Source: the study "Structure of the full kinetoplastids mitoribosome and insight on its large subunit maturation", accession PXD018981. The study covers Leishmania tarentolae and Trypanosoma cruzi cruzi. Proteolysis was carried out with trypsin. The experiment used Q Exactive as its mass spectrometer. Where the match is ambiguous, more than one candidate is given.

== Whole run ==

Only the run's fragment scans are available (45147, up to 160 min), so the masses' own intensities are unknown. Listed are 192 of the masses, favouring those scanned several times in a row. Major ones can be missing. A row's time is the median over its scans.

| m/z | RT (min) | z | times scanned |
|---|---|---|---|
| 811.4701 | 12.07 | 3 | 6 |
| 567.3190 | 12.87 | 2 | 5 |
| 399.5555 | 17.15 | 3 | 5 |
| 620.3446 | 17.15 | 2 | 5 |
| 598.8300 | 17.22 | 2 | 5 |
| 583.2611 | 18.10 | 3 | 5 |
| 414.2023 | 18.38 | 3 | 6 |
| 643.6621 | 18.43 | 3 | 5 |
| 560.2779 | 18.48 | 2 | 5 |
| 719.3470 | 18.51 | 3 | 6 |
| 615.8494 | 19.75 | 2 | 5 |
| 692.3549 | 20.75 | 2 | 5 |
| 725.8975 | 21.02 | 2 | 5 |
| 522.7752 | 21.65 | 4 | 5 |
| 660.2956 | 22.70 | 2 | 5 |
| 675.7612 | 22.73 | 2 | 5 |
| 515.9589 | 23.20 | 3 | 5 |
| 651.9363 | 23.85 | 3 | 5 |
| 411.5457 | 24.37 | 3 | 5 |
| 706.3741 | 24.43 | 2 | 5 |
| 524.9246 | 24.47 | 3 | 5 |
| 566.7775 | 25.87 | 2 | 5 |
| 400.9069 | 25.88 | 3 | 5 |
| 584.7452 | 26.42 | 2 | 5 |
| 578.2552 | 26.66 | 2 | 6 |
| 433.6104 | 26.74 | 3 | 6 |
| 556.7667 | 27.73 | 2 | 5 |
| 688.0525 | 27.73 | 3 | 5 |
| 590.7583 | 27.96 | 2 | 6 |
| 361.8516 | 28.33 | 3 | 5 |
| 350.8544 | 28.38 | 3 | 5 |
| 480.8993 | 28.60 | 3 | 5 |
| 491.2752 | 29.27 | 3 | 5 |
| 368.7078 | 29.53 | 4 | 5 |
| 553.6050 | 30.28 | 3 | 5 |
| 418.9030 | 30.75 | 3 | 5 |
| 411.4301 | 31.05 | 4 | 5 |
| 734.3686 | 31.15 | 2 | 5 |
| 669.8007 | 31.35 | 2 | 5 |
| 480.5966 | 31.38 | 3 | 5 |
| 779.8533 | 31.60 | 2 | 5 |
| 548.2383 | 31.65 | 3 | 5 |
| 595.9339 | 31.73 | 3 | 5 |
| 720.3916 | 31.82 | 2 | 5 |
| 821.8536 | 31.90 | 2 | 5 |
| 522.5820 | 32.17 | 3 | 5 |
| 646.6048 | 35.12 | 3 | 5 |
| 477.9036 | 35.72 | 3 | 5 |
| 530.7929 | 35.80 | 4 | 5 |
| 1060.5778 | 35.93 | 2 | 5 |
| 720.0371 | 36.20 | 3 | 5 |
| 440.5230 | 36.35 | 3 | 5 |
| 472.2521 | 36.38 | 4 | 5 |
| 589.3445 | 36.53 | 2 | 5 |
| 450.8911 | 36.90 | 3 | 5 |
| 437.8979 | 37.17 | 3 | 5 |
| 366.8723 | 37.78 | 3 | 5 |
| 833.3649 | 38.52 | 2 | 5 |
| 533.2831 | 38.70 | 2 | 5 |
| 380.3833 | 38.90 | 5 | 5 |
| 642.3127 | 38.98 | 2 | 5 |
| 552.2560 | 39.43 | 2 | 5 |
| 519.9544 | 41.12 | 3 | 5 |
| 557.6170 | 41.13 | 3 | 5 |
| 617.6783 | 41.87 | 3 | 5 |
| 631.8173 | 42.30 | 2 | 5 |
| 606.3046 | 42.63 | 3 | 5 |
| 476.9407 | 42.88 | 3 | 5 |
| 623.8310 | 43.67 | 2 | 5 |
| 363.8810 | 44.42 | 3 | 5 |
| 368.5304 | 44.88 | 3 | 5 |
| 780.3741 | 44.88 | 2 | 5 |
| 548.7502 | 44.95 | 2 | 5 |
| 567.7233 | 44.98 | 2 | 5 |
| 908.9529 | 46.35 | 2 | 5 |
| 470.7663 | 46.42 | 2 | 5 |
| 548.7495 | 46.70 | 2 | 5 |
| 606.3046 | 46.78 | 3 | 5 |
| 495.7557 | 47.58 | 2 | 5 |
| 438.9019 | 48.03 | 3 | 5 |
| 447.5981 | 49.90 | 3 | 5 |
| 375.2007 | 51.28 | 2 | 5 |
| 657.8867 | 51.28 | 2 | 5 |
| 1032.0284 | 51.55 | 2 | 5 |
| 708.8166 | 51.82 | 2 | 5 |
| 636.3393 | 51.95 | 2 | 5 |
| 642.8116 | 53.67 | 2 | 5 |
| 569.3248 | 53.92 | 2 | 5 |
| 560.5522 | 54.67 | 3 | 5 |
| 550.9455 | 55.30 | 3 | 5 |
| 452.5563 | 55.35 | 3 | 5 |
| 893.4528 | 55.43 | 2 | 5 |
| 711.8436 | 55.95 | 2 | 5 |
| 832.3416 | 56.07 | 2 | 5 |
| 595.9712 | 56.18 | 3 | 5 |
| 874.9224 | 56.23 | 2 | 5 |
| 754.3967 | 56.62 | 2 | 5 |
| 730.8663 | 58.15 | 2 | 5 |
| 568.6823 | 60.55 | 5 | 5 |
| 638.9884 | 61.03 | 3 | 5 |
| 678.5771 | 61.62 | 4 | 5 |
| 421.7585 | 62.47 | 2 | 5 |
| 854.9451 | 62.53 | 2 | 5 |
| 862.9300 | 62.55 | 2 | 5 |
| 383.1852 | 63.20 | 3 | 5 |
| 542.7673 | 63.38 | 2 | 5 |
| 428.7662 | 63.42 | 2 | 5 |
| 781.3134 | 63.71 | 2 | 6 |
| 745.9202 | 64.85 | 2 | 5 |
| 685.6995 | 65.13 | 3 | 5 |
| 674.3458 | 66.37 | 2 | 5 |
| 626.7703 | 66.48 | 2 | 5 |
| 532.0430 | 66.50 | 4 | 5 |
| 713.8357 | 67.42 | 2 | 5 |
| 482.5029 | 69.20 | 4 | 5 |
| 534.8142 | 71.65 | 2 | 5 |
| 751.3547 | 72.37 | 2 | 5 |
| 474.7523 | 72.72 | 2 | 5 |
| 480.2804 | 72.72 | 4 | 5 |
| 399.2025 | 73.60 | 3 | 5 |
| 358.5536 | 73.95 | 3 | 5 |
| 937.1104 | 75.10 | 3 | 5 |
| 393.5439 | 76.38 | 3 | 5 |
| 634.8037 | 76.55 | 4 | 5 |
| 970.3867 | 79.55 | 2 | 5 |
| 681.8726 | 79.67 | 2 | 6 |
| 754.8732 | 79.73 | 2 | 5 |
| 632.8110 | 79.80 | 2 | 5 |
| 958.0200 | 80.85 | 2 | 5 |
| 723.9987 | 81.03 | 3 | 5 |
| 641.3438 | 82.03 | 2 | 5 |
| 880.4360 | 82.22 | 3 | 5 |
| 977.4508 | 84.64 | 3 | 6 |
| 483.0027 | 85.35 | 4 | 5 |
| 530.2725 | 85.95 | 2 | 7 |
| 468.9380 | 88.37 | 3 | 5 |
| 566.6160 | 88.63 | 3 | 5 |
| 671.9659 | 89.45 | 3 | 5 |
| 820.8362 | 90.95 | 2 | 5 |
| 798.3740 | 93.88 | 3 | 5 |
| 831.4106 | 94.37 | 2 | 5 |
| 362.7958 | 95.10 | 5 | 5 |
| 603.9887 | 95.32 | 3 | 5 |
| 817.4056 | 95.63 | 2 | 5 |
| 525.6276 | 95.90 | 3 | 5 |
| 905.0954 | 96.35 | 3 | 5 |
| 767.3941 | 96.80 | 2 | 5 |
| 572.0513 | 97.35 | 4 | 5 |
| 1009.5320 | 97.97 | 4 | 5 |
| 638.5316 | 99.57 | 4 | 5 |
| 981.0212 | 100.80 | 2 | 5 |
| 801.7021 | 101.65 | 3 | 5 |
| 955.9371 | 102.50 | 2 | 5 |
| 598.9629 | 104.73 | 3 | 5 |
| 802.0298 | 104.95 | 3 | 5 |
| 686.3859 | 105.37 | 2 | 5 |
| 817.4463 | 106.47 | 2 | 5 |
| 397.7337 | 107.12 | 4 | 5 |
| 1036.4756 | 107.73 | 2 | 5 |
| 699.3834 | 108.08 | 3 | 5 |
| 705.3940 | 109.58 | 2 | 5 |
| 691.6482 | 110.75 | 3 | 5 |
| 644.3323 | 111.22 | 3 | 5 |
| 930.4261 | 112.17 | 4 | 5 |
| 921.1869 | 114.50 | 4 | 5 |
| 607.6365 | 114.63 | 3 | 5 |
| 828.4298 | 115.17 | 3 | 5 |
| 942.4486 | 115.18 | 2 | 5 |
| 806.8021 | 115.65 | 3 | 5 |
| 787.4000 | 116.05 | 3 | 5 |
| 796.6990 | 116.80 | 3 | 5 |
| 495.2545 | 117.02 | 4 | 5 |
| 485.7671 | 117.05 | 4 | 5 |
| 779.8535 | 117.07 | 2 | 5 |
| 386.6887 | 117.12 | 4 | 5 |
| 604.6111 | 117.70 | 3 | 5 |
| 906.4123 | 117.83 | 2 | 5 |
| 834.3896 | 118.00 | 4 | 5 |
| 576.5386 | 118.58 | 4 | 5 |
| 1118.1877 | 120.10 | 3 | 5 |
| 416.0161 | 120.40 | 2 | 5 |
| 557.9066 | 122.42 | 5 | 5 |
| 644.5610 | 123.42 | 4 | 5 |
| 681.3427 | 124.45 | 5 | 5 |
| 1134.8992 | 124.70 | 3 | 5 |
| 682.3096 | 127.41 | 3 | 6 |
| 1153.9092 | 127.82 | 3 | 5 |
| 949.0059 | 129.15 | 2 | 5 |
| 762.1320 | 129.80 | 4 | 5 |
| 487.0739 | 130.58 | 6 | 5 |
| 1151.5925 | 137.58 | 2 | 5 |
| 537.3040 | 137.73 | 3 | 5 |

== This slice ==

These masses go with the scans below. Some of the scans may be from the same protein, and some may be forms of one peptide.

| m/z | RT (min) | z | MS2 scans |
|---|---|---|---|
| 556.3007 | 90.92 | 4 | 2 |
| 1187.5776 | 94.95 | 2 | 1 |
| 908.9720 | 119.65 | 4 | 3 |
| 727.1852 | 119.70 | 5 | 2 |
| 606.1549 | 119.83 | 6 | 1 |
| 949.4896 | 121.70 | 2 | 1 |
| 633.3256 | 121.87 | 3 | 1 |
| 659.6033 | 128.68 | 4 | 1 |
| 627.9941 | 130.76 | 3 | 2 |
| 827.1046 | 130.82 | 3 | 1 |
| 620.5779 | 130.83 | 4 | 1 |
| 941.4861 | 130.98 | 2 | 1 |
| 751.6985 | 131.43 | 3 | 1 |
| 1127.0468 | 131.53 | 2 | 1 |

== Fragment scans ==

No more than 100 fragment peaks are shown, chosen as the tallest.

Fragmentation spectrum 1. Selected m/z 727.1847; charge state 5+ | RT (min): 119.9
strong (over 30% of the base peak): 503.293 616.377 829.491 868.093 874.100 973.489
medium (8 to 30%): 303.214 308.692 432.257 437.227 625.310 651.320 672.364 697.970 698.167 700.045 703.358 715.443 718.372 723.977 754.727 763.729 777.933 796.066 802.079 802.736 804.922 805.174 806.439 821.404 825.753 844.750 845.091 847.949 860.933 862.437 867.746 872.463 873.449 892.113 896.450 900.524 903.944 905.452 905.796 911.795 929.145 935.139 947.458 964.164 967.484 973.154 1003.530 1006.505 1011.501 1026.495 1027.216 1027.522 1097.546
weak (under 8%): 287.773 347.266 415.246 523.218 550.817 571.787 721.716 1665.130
Peak identities: 303.21 is y2; 308.69 is y5²⁺; 415.25 is y7²⁺; 432.26 is y3; 503.29 is y4; 550.82 is y10²⁺; 616.38 is y5; 625.31 is b6; 672.36 is y13²⁺; 715.44 is y6; 763.73 is b21³⁺; 829.49 is y7; 844.75 is b24³⁺; 845.09 is b24³⁺ M+1; 900.52 is y8; 903.94 is b16²⁺; 935.14 is b27³⁺; 947.46 is b17²⁺; 973.15 is b28³⁺; 1011.50 is b18²⁺
Peptide: FPTAHAFLTRPYSTESSKGPIDGASLANVIAEKR (prob. 0.90)
Protein: Mitochondrial SSU ribosomal protein (ECC02_002768, A0A7J6YC73, Trypanosoma cruzi)

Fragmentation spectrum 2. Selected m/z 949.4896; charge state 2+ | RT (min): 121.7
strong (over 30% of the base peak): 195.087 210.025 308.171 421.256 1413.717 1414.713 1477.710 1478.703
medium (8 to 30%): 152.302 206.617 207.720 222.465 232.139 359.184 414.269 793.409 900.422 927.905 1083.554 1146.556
Peak identities: 195.09 is b2; 232.14 is y2; 308.17 is b3; 421.26 is b4; 1146.56 is y11; 1413.72 is y14-CH4SO; 1414.71 is y14-CH4SO M+1; 1477.71 is y14; 1478.70 is y14 M+1
Peptide: GHLLPSFPM[+15.9949]NVASAIDGR (prob. 0.90)
Protein: Mitochondrial SSU ribosomal protein (ECC02_002768, A0A7J6YC73, Trypanosoma cruzi)

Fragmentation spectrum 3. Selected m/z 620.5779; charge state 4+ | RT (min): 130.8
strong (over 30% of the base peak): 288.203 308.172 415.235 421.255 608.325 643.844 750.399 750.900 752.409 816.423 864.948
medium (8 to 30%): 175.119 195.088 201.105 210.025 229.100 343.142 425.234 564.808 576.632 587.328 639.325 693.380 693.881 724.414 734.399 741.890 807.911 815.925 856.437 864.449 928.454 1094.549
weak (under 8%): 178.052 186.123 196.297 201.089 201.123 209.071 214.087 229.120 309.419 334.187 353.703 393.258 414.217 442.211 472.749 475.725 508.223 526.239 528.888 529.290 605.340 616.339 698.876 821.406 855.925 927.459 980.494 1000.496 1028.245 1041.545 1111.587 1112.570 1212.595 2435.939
Compared with scan 2, the neutral mass is about 581.32 Da heavier. Shared peaks include that scan's b2, b3 and b4.
Peak identities: 175.12 is y1; 195.09 is b2; 201.11 is int. PM-CO; 201.12 is int. ID-CO; 229.10 is int. PM; 229.12 is int. ID; 288.20 is y2; 308.17 is b3; 343.14 is int. PMN; 393.26 is a4; 415.24 is y7²⁺; 421.26 is b4; 425.23 is b8²⁺; 442.21 is int. PMNV; 472.75 is y8²⁺; 529.29 is y9²⁺; 564.81 is y10²⁺; 576.63 is y16³⁺; 587.33 is b6-H2O; 605.34 is b6; 608.33 is y11²⁺; 616.34 is y5; 643.84 is y12²⁺; 693.38 is y13²⁺; 693.88 is y13²⁺ M+1; 724.41 is a7; 734.40 is b7-H2O; 741.89 is y14-NH3²⁺; 750.40 is y14²⁺; 750.90 is y14²⁺ M+1; 752.41 is b7; 815.93 is y15²⁺; 816.42 is y15²⁺ M+1; 855.93 is y16-NH3²⁺; 864.45 is y16²⁺; 864.95 is y16²⁺ M+1; 927.46 is y8-NH3; 980.49 is b9; 1094.55 is b10; 1111.59 is y10-NH3
Peptide: GHLLPSFPMNVASAIDGRAQELR (prob. 0.99)
Protein: Mitochondrial SSU ribosomal protein (ECC02_002768, A0A7J6YC73, Trypanosoma cruzi)

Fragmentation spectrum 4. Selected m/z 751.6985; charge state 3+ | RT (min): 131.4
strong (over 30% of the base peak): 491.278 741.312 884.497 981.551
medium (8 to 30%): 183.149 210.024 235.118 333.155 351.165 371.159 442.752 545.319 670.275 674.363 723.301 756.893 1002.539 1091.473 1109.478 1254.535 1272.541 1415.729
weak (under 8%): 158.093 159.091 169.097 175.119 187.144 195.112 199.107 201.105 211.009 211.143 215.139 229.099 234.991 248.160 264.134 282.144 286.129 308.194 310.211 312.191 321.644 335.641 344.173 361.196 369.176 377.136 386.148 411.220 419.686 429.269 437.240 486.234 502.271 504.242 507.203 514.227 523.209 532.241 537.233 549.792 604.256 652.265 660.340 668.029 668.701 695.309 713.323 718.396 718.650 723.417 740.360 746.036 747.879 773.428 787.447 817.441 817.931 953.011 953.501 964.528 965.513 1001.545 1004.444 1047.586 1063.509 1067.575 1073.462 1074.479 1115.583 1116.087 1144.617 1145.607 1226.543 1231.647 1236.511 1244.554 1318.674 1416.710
Peak identities: 158.09 is y1-NH3; 159.09 is immonium W; 169.10 is int. AP; 175.12 is y1; 183.15 is int. PI-CO; 195.11 is int. PP; 211.14 is int. PI; 235.12 is b2; 264.13 is int. PPS-H2O; 282.14 is int. PPS; 308.19 is int. PPI; 335.64 is b5²⁺; 344.17 is y2-NH3; 361.20 is y2; 369.18 is int. PPSS; 371.16 is b6²⁺; 377.14 is b3-H2O; 386.15 is int. PC[+57.0215]Q; 411.22 is int. PIEA; 419.69 is b7²⁺; 437.24 is int. PPIE; 442.75 is y7²⁺; 491.28 is y8²⁺; 507.20 is int. C[+57.0215]QFA; 523.21 is b4; 532.24 is int. PPSSY; 545.32 is y4; 604.26 is int. PC[+57.0215]QFA; 652.27 is b5-H2O; 670.28 is b5; 674.36 is y5; 723.30 is b6-H2O; 741.31 is b6; 756.89 is y13²⁺; 787.45 is y6; 884.50 is y7; 964.53 is y8-NH3; 981.55 is y8; 1004.44 is b9-H2O; 1091.47 is b10-H2O; 1109.48 is b10; 1144.62 is y9; 1231.65 is y10; 1244.55 is a11; 1254.54 is b11-H2O; 1272.54 is b11; 1318.67 is y11; 1415.73 is y12
Peptide: HPC[+57.0215]QFAPPSSYPPIEALWR (prob. 0.90)
Protein: Mitochondrial SSU ribosomal protein (ECC02_002768, A0A7J6YC73, Trypanosoma cruzi)

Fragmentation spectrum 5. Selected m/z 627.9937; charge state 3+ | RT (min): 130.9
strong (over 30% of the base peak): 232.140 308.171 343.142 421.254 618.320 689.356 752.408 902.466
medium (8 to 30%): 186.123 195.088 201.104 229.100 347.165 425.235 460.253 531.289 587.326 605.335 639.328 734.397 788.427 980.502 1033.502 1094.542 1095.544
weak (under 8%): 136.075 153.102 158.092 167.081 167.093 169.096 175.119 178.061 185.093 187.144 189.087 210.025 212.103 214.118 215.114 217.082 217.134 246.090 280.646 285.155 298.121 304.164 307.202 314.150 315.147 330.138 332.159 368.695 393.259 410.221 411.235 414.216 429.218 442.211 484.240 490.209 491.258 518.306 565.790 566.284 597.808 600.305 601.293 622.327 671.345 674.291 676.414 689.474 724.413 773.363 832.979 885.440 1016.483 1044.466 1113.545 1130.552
Relative to scan 2, the neutral mass is about 16.01 Da lighter. Shared peaks include scan 2's b2, b3, b4 and y2. Shifted by that mass: that scan's y11 to 1130.55.
Peak identities: 158.09 is y1-NH3; 167.08 is int. PS-H2O; 167.09 is a2; 175.12 is y1; 185.09 is int. PS; 186.12 is int. NV-CO; 195.09 is b2; 201.10 is int. PM-CO; 214.12 is int. NV; 215.11 is y2-NH3; 229.10 is int. PM; 232.14 is y2; 246.09 is int. MN; 285.16 is int. NVA; 308.17 is b3; 314.15 is int. PSF-H2O; 330.14 is y3-NH3; 332.16 is int. PSF; 343.14 is int. PMN; 347.17 is y3; 393.26 is a4; 421.25 is b4; 425.24 is b8²⁺; 442.21 is int. PMNV; 460.25 is y4; 490.21 is int. FPMN; 518.31 is b5; 531.29 is y5; 565.79 is y11²⁺; 587.33 is b6-H2O; 600.31 is y6-H2O; 601.29 is y6-NH3; 605.34 is b6; 618.32 is y6; 671.35 is y7-H2O; 674.29 is int. PSFPMN; 689.36 is y7; 724.41 is a7; 734.40 is b7-H2O; 752.41 is b7; 788.43 is y8; 885.44 is y9-NH3; 902.47 is y9; 980.50 is b9; 1016.48 is y10-NH3; 1033.50 is y10; 1094.54 is b10; 1095.54 is b10 M+1; 1113.55 is y11-NH3; 1130.55 is y11
Peptide: GHLLPSFPMNVASAIDGR (prob. 0.99)
Protein: Mitochondrial SSU ribosomal protein (ECC02_002768, A0A7J6YC73, Trypanosoma cruzi)

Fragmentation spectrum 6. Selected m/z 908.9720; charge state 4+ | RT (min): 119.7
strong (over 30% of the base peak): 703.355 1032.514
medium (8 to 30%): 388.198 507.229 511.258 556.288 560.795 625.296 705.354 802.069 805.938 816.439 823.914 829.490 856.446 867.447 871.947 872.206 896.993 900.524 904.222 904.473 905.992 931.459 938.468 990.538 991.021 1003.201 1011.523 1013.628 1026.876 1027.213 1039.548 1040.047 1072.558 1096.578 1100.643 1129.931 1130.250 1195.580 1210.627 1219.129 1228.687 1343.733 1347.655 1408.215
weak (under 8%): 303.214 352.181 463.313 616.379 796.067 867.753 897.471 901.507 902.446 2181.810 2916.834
Peak identities: 303.21 is y2; 616.38 is y5; 805.94 is y16²⁺; 829.49 is y7; 867.45 is b8-H2O; 872.21 is y33⁴⁺; 900.52 is y8; 904.47 is prec-H2O⁴⁺; 1013.63 is y9; 1027.21 is y29³⁺; 1096.58 is y31³⁺; 1100.64 is y10; 1130.25 is y32³⁺; 1228.69 is y12; 1343.73 is y13
Peptide: FPTAHAFLTR[+0.9840]PYSTESSKGPIDGASLANVIAEKR (prob. 0.15) or FPTAHAFLTRPYSTESSKGPIDGASLANVIAEKR with an M+1 precursor (prob. 0.10)
Deamidation and a 13C precursor both add about 1 Da.
Protein: Mitochondrial SSU ribosomal protein (ECC02_002768, A0A7J6YC73, Trypanosoma cruzi), if the peptide is right

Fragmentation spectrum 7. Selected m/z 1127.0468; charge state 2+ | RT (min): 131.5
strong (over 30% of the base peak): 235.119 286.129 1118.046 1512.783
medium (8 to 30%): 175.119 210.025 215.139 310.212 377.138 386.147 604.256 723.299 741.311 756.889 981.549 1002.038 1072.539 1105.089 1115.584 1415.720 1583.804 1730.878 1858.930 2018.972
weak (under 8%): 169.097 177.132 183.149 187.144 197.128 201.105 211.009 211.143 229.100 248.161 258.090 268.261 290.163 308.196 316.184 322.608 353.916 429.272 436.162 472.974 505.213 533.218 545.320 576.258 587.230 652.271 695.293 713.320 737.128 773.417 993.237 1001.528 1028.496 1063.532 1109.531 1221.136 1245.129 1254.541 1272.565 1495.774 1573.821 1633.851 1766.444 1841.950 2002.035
Same neutral mass as scan 4, in a different charge state and at about the same time. Recurring here: that scan's b2, b6, b11, y1, y4, y8, y12 and y13²⁺.
Peak identities: 169.10 is int. AP; 175.12 is y1; 183.15 is int. PI-CO; 211.14 is int. PI; 235.12 is b2; 258.09 is int. PC[+57.0215]; 308.20 is int. PPI; 377.14 is b3-H2O; 386.15 is int. PC[+57.0215]Q; 436.16 is int. C[+57.0215]QF; 533.22 is int. PC[+57.0215]QF; 545.32 is y4; 604.26 is int. PC[+57.0215]QFA; 652.27 is b5-H2O; 713.32 is a6; 723.30 is b6-H2O; 741.31 is b6; 756.89 is y13²⁺; 981.55 is y8; 1118.05 is prec-H2O²⁺; 1254.54 is b11-H2O; 1272.57 is b11; 1415.72 is y12; 1495.77 is y13-NH3; 1512.78 is y13; 1583.80 is y14; 1730.88 is y15; 1841.95 is y16-NH3; 1858.93 is y16; 2018.97 is y17
Peptide: HPC[+57.0215]QFAPPSSYPPIEALWR (prob. 0.99)
Protein: Mitochondrial SSU ribosomal protein (ECC02_002768, A0A7J6YC73, Trypanosoma cruzi)

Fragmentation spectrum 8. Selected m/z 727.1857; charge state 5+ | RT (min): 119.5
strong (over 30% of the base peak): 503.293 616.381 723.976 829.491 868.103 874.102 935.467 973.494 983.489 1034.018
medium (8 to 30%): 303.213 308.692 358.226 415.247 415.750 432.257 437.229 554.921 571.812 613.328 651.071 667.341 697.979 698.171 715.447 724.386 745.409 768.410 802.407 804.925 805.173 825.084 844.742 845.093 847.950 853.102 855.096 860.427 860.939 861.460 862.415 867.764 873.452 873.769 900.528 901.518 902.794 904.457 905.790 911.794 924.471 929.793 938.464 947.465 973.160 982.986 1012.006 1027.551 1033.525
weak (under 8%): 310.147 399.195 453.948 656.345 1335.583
The same precursor as scan 1 and at about the same time. Shared peaks include scan 1's y3, y4, y5, y5²⁺, y6, y7, y7²⁺ and y8.
Peak identities: 303.21 is y2; 308.69 is y5²⁺; 358.23 is y6²⁺; 415.25 is y7²⁺; 432.26 is y3; 503.29 is y4; 571.81 is b10²⁺; 616.38 is y5; 715.45 is y6; 829.49 is y7; 844.74 is b24³⁺; 860.43 is b15²⁺; 873.77 is b25³⁺; 900.53 is y8; 938.46 is b17-H2O²⁺; 947.47 is b17²⁺; 973.16 is b28³⁺; 973.49 is b28³⁺ M+1
Peptide: FPTAHAFLTRPYSTESSKGPIDGASLANVIAEKR (prob. 0.90)
Protein: Mitochondrial SSU ribosomal protein (ECC02_002768, A0A7J6YC73, Trypanosoma cruzi)

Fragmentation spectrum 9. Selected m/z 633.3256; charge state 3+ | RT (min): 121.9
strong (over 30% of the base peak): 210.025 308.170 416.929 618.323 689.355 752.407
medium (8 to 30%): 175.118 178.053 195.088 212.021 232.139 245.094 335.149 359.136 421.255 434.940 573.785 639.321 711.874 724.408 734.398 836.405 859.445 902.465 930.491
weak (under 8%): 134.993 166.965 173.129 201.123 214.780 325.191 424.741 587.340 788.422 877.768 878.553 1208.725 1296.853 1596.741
Same neutral mass as scan 2, at another charge and at about the same time. Recurring here: that scan's b2, b3, b4 and y2.
Peak identities: 175.12 is y1; 195.09 is b2; 232.14 is y2; 245.09 is int. PM[+15.9949]; 308.17 is b3; 359.14 is int. PM[+15.9949]N; 421.26 is b4; 573.79 is y11²⁺; 618.32 is y6; 689.36 is y7; 724.41 is a7; 734.40 is b7-H2O; 752.41 is b7; 788.42 is y8; 902.47 is y9
Peptide: GHLLPSFPM[+15.9949]NVASAIDGR (prob. 0.99)
Protein: Mitochondrial SSU ribosomal protein (ECC02_002768, A0A7J6YC73, Trypanosoma cruzi)

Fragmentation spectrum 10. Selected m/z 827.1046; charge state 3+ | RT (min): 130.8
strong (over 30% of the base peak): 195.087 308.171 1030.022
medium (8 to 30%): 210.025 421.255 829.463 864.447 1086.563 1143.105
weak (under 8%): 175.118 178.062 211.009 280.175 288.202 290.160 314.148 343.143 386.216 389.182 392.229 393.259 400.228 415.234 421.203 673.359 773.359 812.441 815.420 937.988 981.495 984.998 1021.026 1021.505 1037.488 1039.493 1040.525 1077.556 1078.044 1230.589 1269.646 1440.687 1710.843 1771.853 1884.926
Same neutral mass as scan 3, at another charge and at about the same time. The peaks in common include that scan's b2, b3, b4, y1, y2, y7²⁺ and y16²⁺.
Peak identities: 175.12 is y1; 195.09 is b2; 280.18 is a3; 288.20 is y2; 290.16 is b3-H2O; 308.17 is b3; 343.14 is int. PMN; 393.26 is a4; 415.23 is y7²⁺; 421.26 is b4; 812.44 is y7-NH3; 829.46 is y7; 864.45 is y16²⁺; 981.50 is y18²⁺; 1021.03 is y19-H2O²⁺; 1021.51 is y19-NH3²⁺; 1030.02 is y19²⁺; 1077.56 is y20-H2O²⁺; 1078.04 is y20-NH3²⁺; 1086.56 is y20²⁺; 1143.11 is y21²⁺; 1269.65 is y12-NH3; 1710.84 is y16-NH3
Peptide: GHLLPSFPMNVASAIDGRAQELR (prob. 0.90)
Protein: Mitochondrial SSU ribosomal protein (ECC02_002768, A0A7J6YC73, Trypanosoma cruzi)

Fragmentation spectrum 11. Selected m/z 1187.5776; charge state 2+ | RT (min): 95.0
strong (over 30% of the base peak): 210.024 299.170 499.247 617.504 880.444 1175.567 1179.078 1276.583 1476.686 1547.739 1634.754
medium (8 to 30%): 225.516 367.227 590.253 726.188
Peak identities: 299.17 is b3; 499.25 is b5; 880.44 is y10; 1175.57 is y13; 1179.08 is prec-NH3²⁺; 1476.69 is y16; 1547.74 is y17; 1634.75 is y18
Peptide: NAIEALQSAEATSHAASSATSGTAK (prob. 0.90)
Protein: Mitochondrial SSU ribosomal protein (ECC02_002768, A0A7J6YC73, Trypanosoma cruzi)

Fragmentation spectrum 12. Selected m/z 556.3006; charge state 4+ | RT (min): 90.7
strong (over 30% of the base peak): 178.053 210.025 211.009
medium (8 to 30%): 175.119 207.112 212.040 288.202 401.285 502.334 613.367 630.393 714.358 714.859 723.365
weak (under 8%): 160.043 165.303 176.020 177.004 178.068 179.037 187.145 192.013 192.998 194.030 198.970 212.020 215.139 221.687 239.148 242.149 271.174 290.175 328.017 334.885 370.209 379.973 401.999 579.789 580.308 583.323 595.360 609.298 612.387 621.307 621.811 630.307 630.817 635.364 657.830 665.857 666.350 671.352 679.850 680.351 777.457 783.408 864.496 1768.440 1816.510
Peak identities: 175.12 is y1; 242.15 is b2; 271.17 is y2-NH3; 288.20 is y2; 370.21 is b3; 401.29 is y3; 502.33 is y4; 579.79 is b9²⁺; 612.39 is y5-H2O; 613.37 is y5-NH3; 621.31 is b10-H2O²⁺; 630.31 is b10²⁺; 630.39 is y5; 635.36 is b5; 679.85 is b11²⁺; 680.35 is b11²⁺ M+1; 714.36 is b12-H2O²⁺; 714.86 is b12-NH3²⁺; 723.37 is b12²⁺; 777.46 is y6; 864.50 is y7
Peptide: LQQKHHRDDTVSFQTLLR (prob. 0.99)
Protein: Mitochondrial SSU ribosomal protein (ECC02_002768, A0A7J6YC73, Trypanosoma cruzi)

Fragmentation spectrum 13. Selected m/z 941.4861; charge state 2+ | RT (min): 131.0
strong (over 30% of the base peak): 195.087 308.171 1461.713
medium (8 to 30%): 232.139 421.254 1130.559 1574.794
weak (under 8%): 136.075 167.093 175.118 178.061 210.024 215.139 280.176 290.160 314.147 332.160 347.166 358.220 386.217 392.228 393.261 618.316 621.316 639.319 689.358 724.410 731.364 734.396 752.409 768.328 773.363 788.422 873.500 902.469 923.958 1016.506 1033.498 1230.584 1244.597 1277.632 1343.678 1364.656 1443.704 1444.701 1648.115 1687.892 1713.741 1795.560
The same neutral mass as scan 5, in a different charge state and at about the same time. Recurring here: scan 5's y2, y3, y6, y7, y8, y9, y10 and y11.
Peak identities: 167.09 is a2; 175.12 is y1; 195.09 is b2; 232.14 is y2; 280.18 is a3; 290.16 is b3-H2O; 308.17 is b3; 314.15 is int. PSF-H2O; 332.16 is int. PSF; 347.17 is y3; 393.26 is a4; 421.25 is b4; 618.32 is y6; 639.32 is y12²⁺; 689.36 is y7; 724.41 is a7; 731.36 is y14²⁺; 734.40 is b7-H2O; 752.41 is b7; 788.42 is y8; 902.47 is y9; 1033.50 is y10; 1130.56 is y11; 1277.63 is y12; 1364.66 is y13; 1443.70 is y14-H2O; 1444.70 is y14-NH3; 1461.71 is y14; 1574.79 is y15; 1687.89 is y16
Peptide: GHLLPSFPMNVASAIDGR (prob. 0.99)
Protein: Mitochondrial SSU ribosomal protein (ECC02_002768, A0A7J6YC73, Trypanosoma cruzi)

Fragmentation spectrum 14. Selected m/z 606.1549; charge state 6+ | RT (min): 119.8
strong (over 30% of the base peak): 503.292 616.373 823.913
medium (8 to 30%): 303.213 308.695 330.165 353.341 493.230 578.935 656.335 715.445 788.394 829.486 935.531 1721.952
The same neutral mass as scan 1, at another charge and at about the same time. The peaks in common include that scan's y2, y4, y5, y5²⁺, y6 and y7.
Peak identities: 303.21 is y2; 308.70 is y5²⁺; 503.29 is y4; 616.37 is y5; 715.45 is y6; 829.49 is y7; 1721.95 is y17-NH3
Peptide: FPTAHAFLTRPYSTESSKGPIDGASLANVIAEKR (prob. 0.60)
Protein: Mitochondrial SSU ribosomal protein (ECC02_002768, A0A7J6YC73, Trypanosoma cruzi), if the peptide is right

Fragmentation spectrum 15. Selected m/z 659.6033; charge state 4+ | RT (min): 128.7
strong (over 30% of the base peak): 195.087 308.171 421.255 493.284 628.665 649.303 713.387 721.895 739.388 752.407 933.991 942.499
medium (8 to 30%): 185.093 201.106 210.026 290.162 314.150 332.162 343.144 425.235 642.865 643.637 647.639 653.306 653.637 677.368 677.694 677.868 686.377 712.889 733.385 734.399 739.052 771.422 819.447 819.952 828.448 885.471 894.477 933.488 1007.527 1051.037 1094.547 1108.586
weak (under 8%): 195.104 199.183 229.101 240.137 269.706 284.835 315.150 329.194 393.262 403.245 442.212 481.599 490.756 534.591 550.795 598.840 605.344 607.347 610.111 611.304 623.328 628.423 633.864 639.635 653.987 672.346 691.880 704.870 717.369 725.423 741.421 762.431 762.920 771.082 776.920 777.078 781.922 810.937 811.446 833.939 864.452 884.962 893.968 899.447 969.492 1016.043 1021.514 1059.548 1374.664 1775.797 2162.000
Against scan 10, this peptide measures about 156.09 Da heavier. The peaks in common include scan 10's b2, b3 and b4. Moved by the same mass, divided by the ion's charge: scan 10's y7²⁺ to 493.28 (y8²⁺ here), y16²⁺ to 942.50 (y17²⁺ here), y18²⁺ to 1059.55 (y19²⁺ here).
Peak identities: 185.09 is int. PS; 195.09 is b2; 201.11 is int. PM-CO; 229.10 is int. PM; 290.16 is b3-H2O; 308.17 is b3; 314.15 is int. PSF-H2O; 329.19 is y8³⁺; 332.16 is int. PSF; 343.14 is int. PMN; 393.26 is a4; 403.25 is b4-H2O; 421.26 is b4; 425.24 is b8²⁺; 442.21 is int. PMNV; 481.60 is y13³⁺; 490.76 is b9²⁺; 493.28 is y8²⁺; 550.80 is y9²⁺; 605.34 is b6; 607.35 is y10²⁺; 628.67 is y17³⁺; 633.86 is y11-H2O²⁺; 642.87 is y11²⁺; 677.37 is y12-H2O²⁺; 677.69 is y18³⁺; 677.87 is y12-NH3²⁺; 686.38 is y12²⁺; 712.89 is y13-H2O²⁺; 713.39 is y13-NH3²⁺; 721.90 is y13²⁺; 734.40 is b7-H2O; 739.05 is y20³⁺; 739.39 is y20³⁺ M+1; 752.41 is b7; 762.43 is y14-H2O²⁺; 762.92 is y14-NH3²⁺; 771.42 is y14²⁺; 819.45 is y15-H2O²⁺; 819.95 is y15-H2O²⁺ M+1; 828.45 is y15²⁺; 884.96 is y16-H2O²⁺; 885.47 is y16-NH3²⁺; 893.97 is y16²⁺; 894.48 is y16²⁺ M+1; 933.49 is y17-H2O²⁺; 933.99 is y17-NH3²⁺; 942.50 is y17²⁺; 1007.53 is y18-NH3²⁺; 1016.04 is y18²⁺; 1051.04 is y19-NH3²⁺; 1059.55 is y19²⁺; 1094.55 is b10
Peptide: GHLLPSFPMNVASAIDGRAQELRR (prob. 0.99)
Protein: Mitochondrial SSU ribosomal protein (ECC02_002768, A0A7J6YC73, Trypanosoma cruzi)

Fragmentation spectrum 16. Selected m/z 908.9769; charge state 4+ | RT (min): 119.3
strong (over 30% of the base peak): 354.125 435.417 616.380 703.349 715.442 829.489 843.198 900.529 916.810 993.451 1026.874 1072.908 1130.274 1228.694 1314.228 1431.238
Peak identities: 616.38 is y5; 715.44 is y6; 829.49 is y7; 900.53 is y8; 1026.87 is y29³⁺; 1228.69 is y12
Peptide: FPTAHAFLTRPYSTESSKGPIDGASLANVIAEKR with an M+1 precursor (prob. 0.60)
Protein: Mitochondrial SSU ribosomal protein (ECC02_002768, A0A7J6YC73, Trypanosoma cruzi), if the peptide is right

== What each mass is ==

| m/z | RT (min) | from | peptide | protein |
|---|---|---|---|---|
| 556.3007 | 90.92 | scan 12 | LQQKHHRDDTVSFQTLLR | Mitochondrial SSU ribosomal protein (A0A7J6YC73) |
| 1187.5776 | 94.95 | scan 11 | NAIEALQSAEATSHAASSATSGTAK | Mitochondrial SSU ribosomal protein (A0A7J6YC73) |
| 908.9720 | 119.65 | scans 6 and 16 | FPTAHAFLTRPYSTESSKGPIDGASLANVIAEKR with an M+1 precursor (uncertain) | Mitochondrial SSU ribosomal protein (A0A7J6YC73), if the peptide is right |
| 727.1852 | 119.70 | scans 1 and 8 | FPTAHAFLTRPYSTESSKGPIDGASLANVIAEKR | Mitochondrial SSU ribosomal protein (A0A7J6YC73) |
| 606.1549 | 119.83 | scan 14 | FPTAHAFLTRPYSTESSKGPIDGASLANVIAEKR (uncertain) | Mitochondrial SSU ribosomal protein (A0A7J6YC73), if the peptide is right |
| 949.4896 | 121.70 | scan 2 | GHLLPSFPM[+15.9949]NVASAIDGR | Mitochondrial SSU ribosomal protein (A0A7J6YC73) |
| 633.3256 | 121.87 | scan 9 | GHLLPSFPM[+15.9949]NVASAIDGR | Mitochondrial SSU ribosomal protein (A0A7J6YC73) |
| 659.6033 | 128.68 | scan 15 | GHLLPSFPMNVASAIDGRAQELRR | Mitochondrial SSU ribosomal protein (A0A7J6YC73) |
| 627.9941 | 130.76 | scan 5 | GHLLPSFPMNVASAIDGR | Mitochondrial SSU ribosomal protein (A0A7J6YC73) |
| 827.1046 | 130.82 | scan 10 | GHLLPSFPMNVASAIDGRAQELR | Mitochondrial SSU ribosomal protein (A0A7J6YC73) |
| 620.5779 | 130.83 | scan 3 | GHLLPSFPMNVASAIDGRAQELR | Mitochondrial SSU ribosomal protein (A0A7J6YC73) |
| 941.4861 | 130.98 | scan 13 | GHLLPSFPMNVASAIDGR | Mitochondrial SSU ribosomal protein (A0A7J6YC73) |
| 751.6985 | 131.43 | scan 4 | HPC[+57.0215]QFAPPSSYPPIEALWR | Mitochondrial SSU ribosomal protein (A0A7J6YC73) |
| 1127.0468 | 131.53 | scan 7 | HPC[+57.0215]QFAPPSSYPPIEALWR | Mitochondrial SSU ribosomal protein (A0A7J6YC73) |

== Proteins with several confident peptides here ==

- Scans 1, 2, 3, 4, 5, 7, 8, 9, 10, 11, 12, 13 and 15: 7 peptides of Mitochondrial SSU ribosomal protein (ECC02_002768, A0A7J6YC73, Trypanosoma cruzi). These scans cover residues 308-332, 360-378 and 406-481 of its 714 residues. Scans 6, 14 and 16 may belong here too.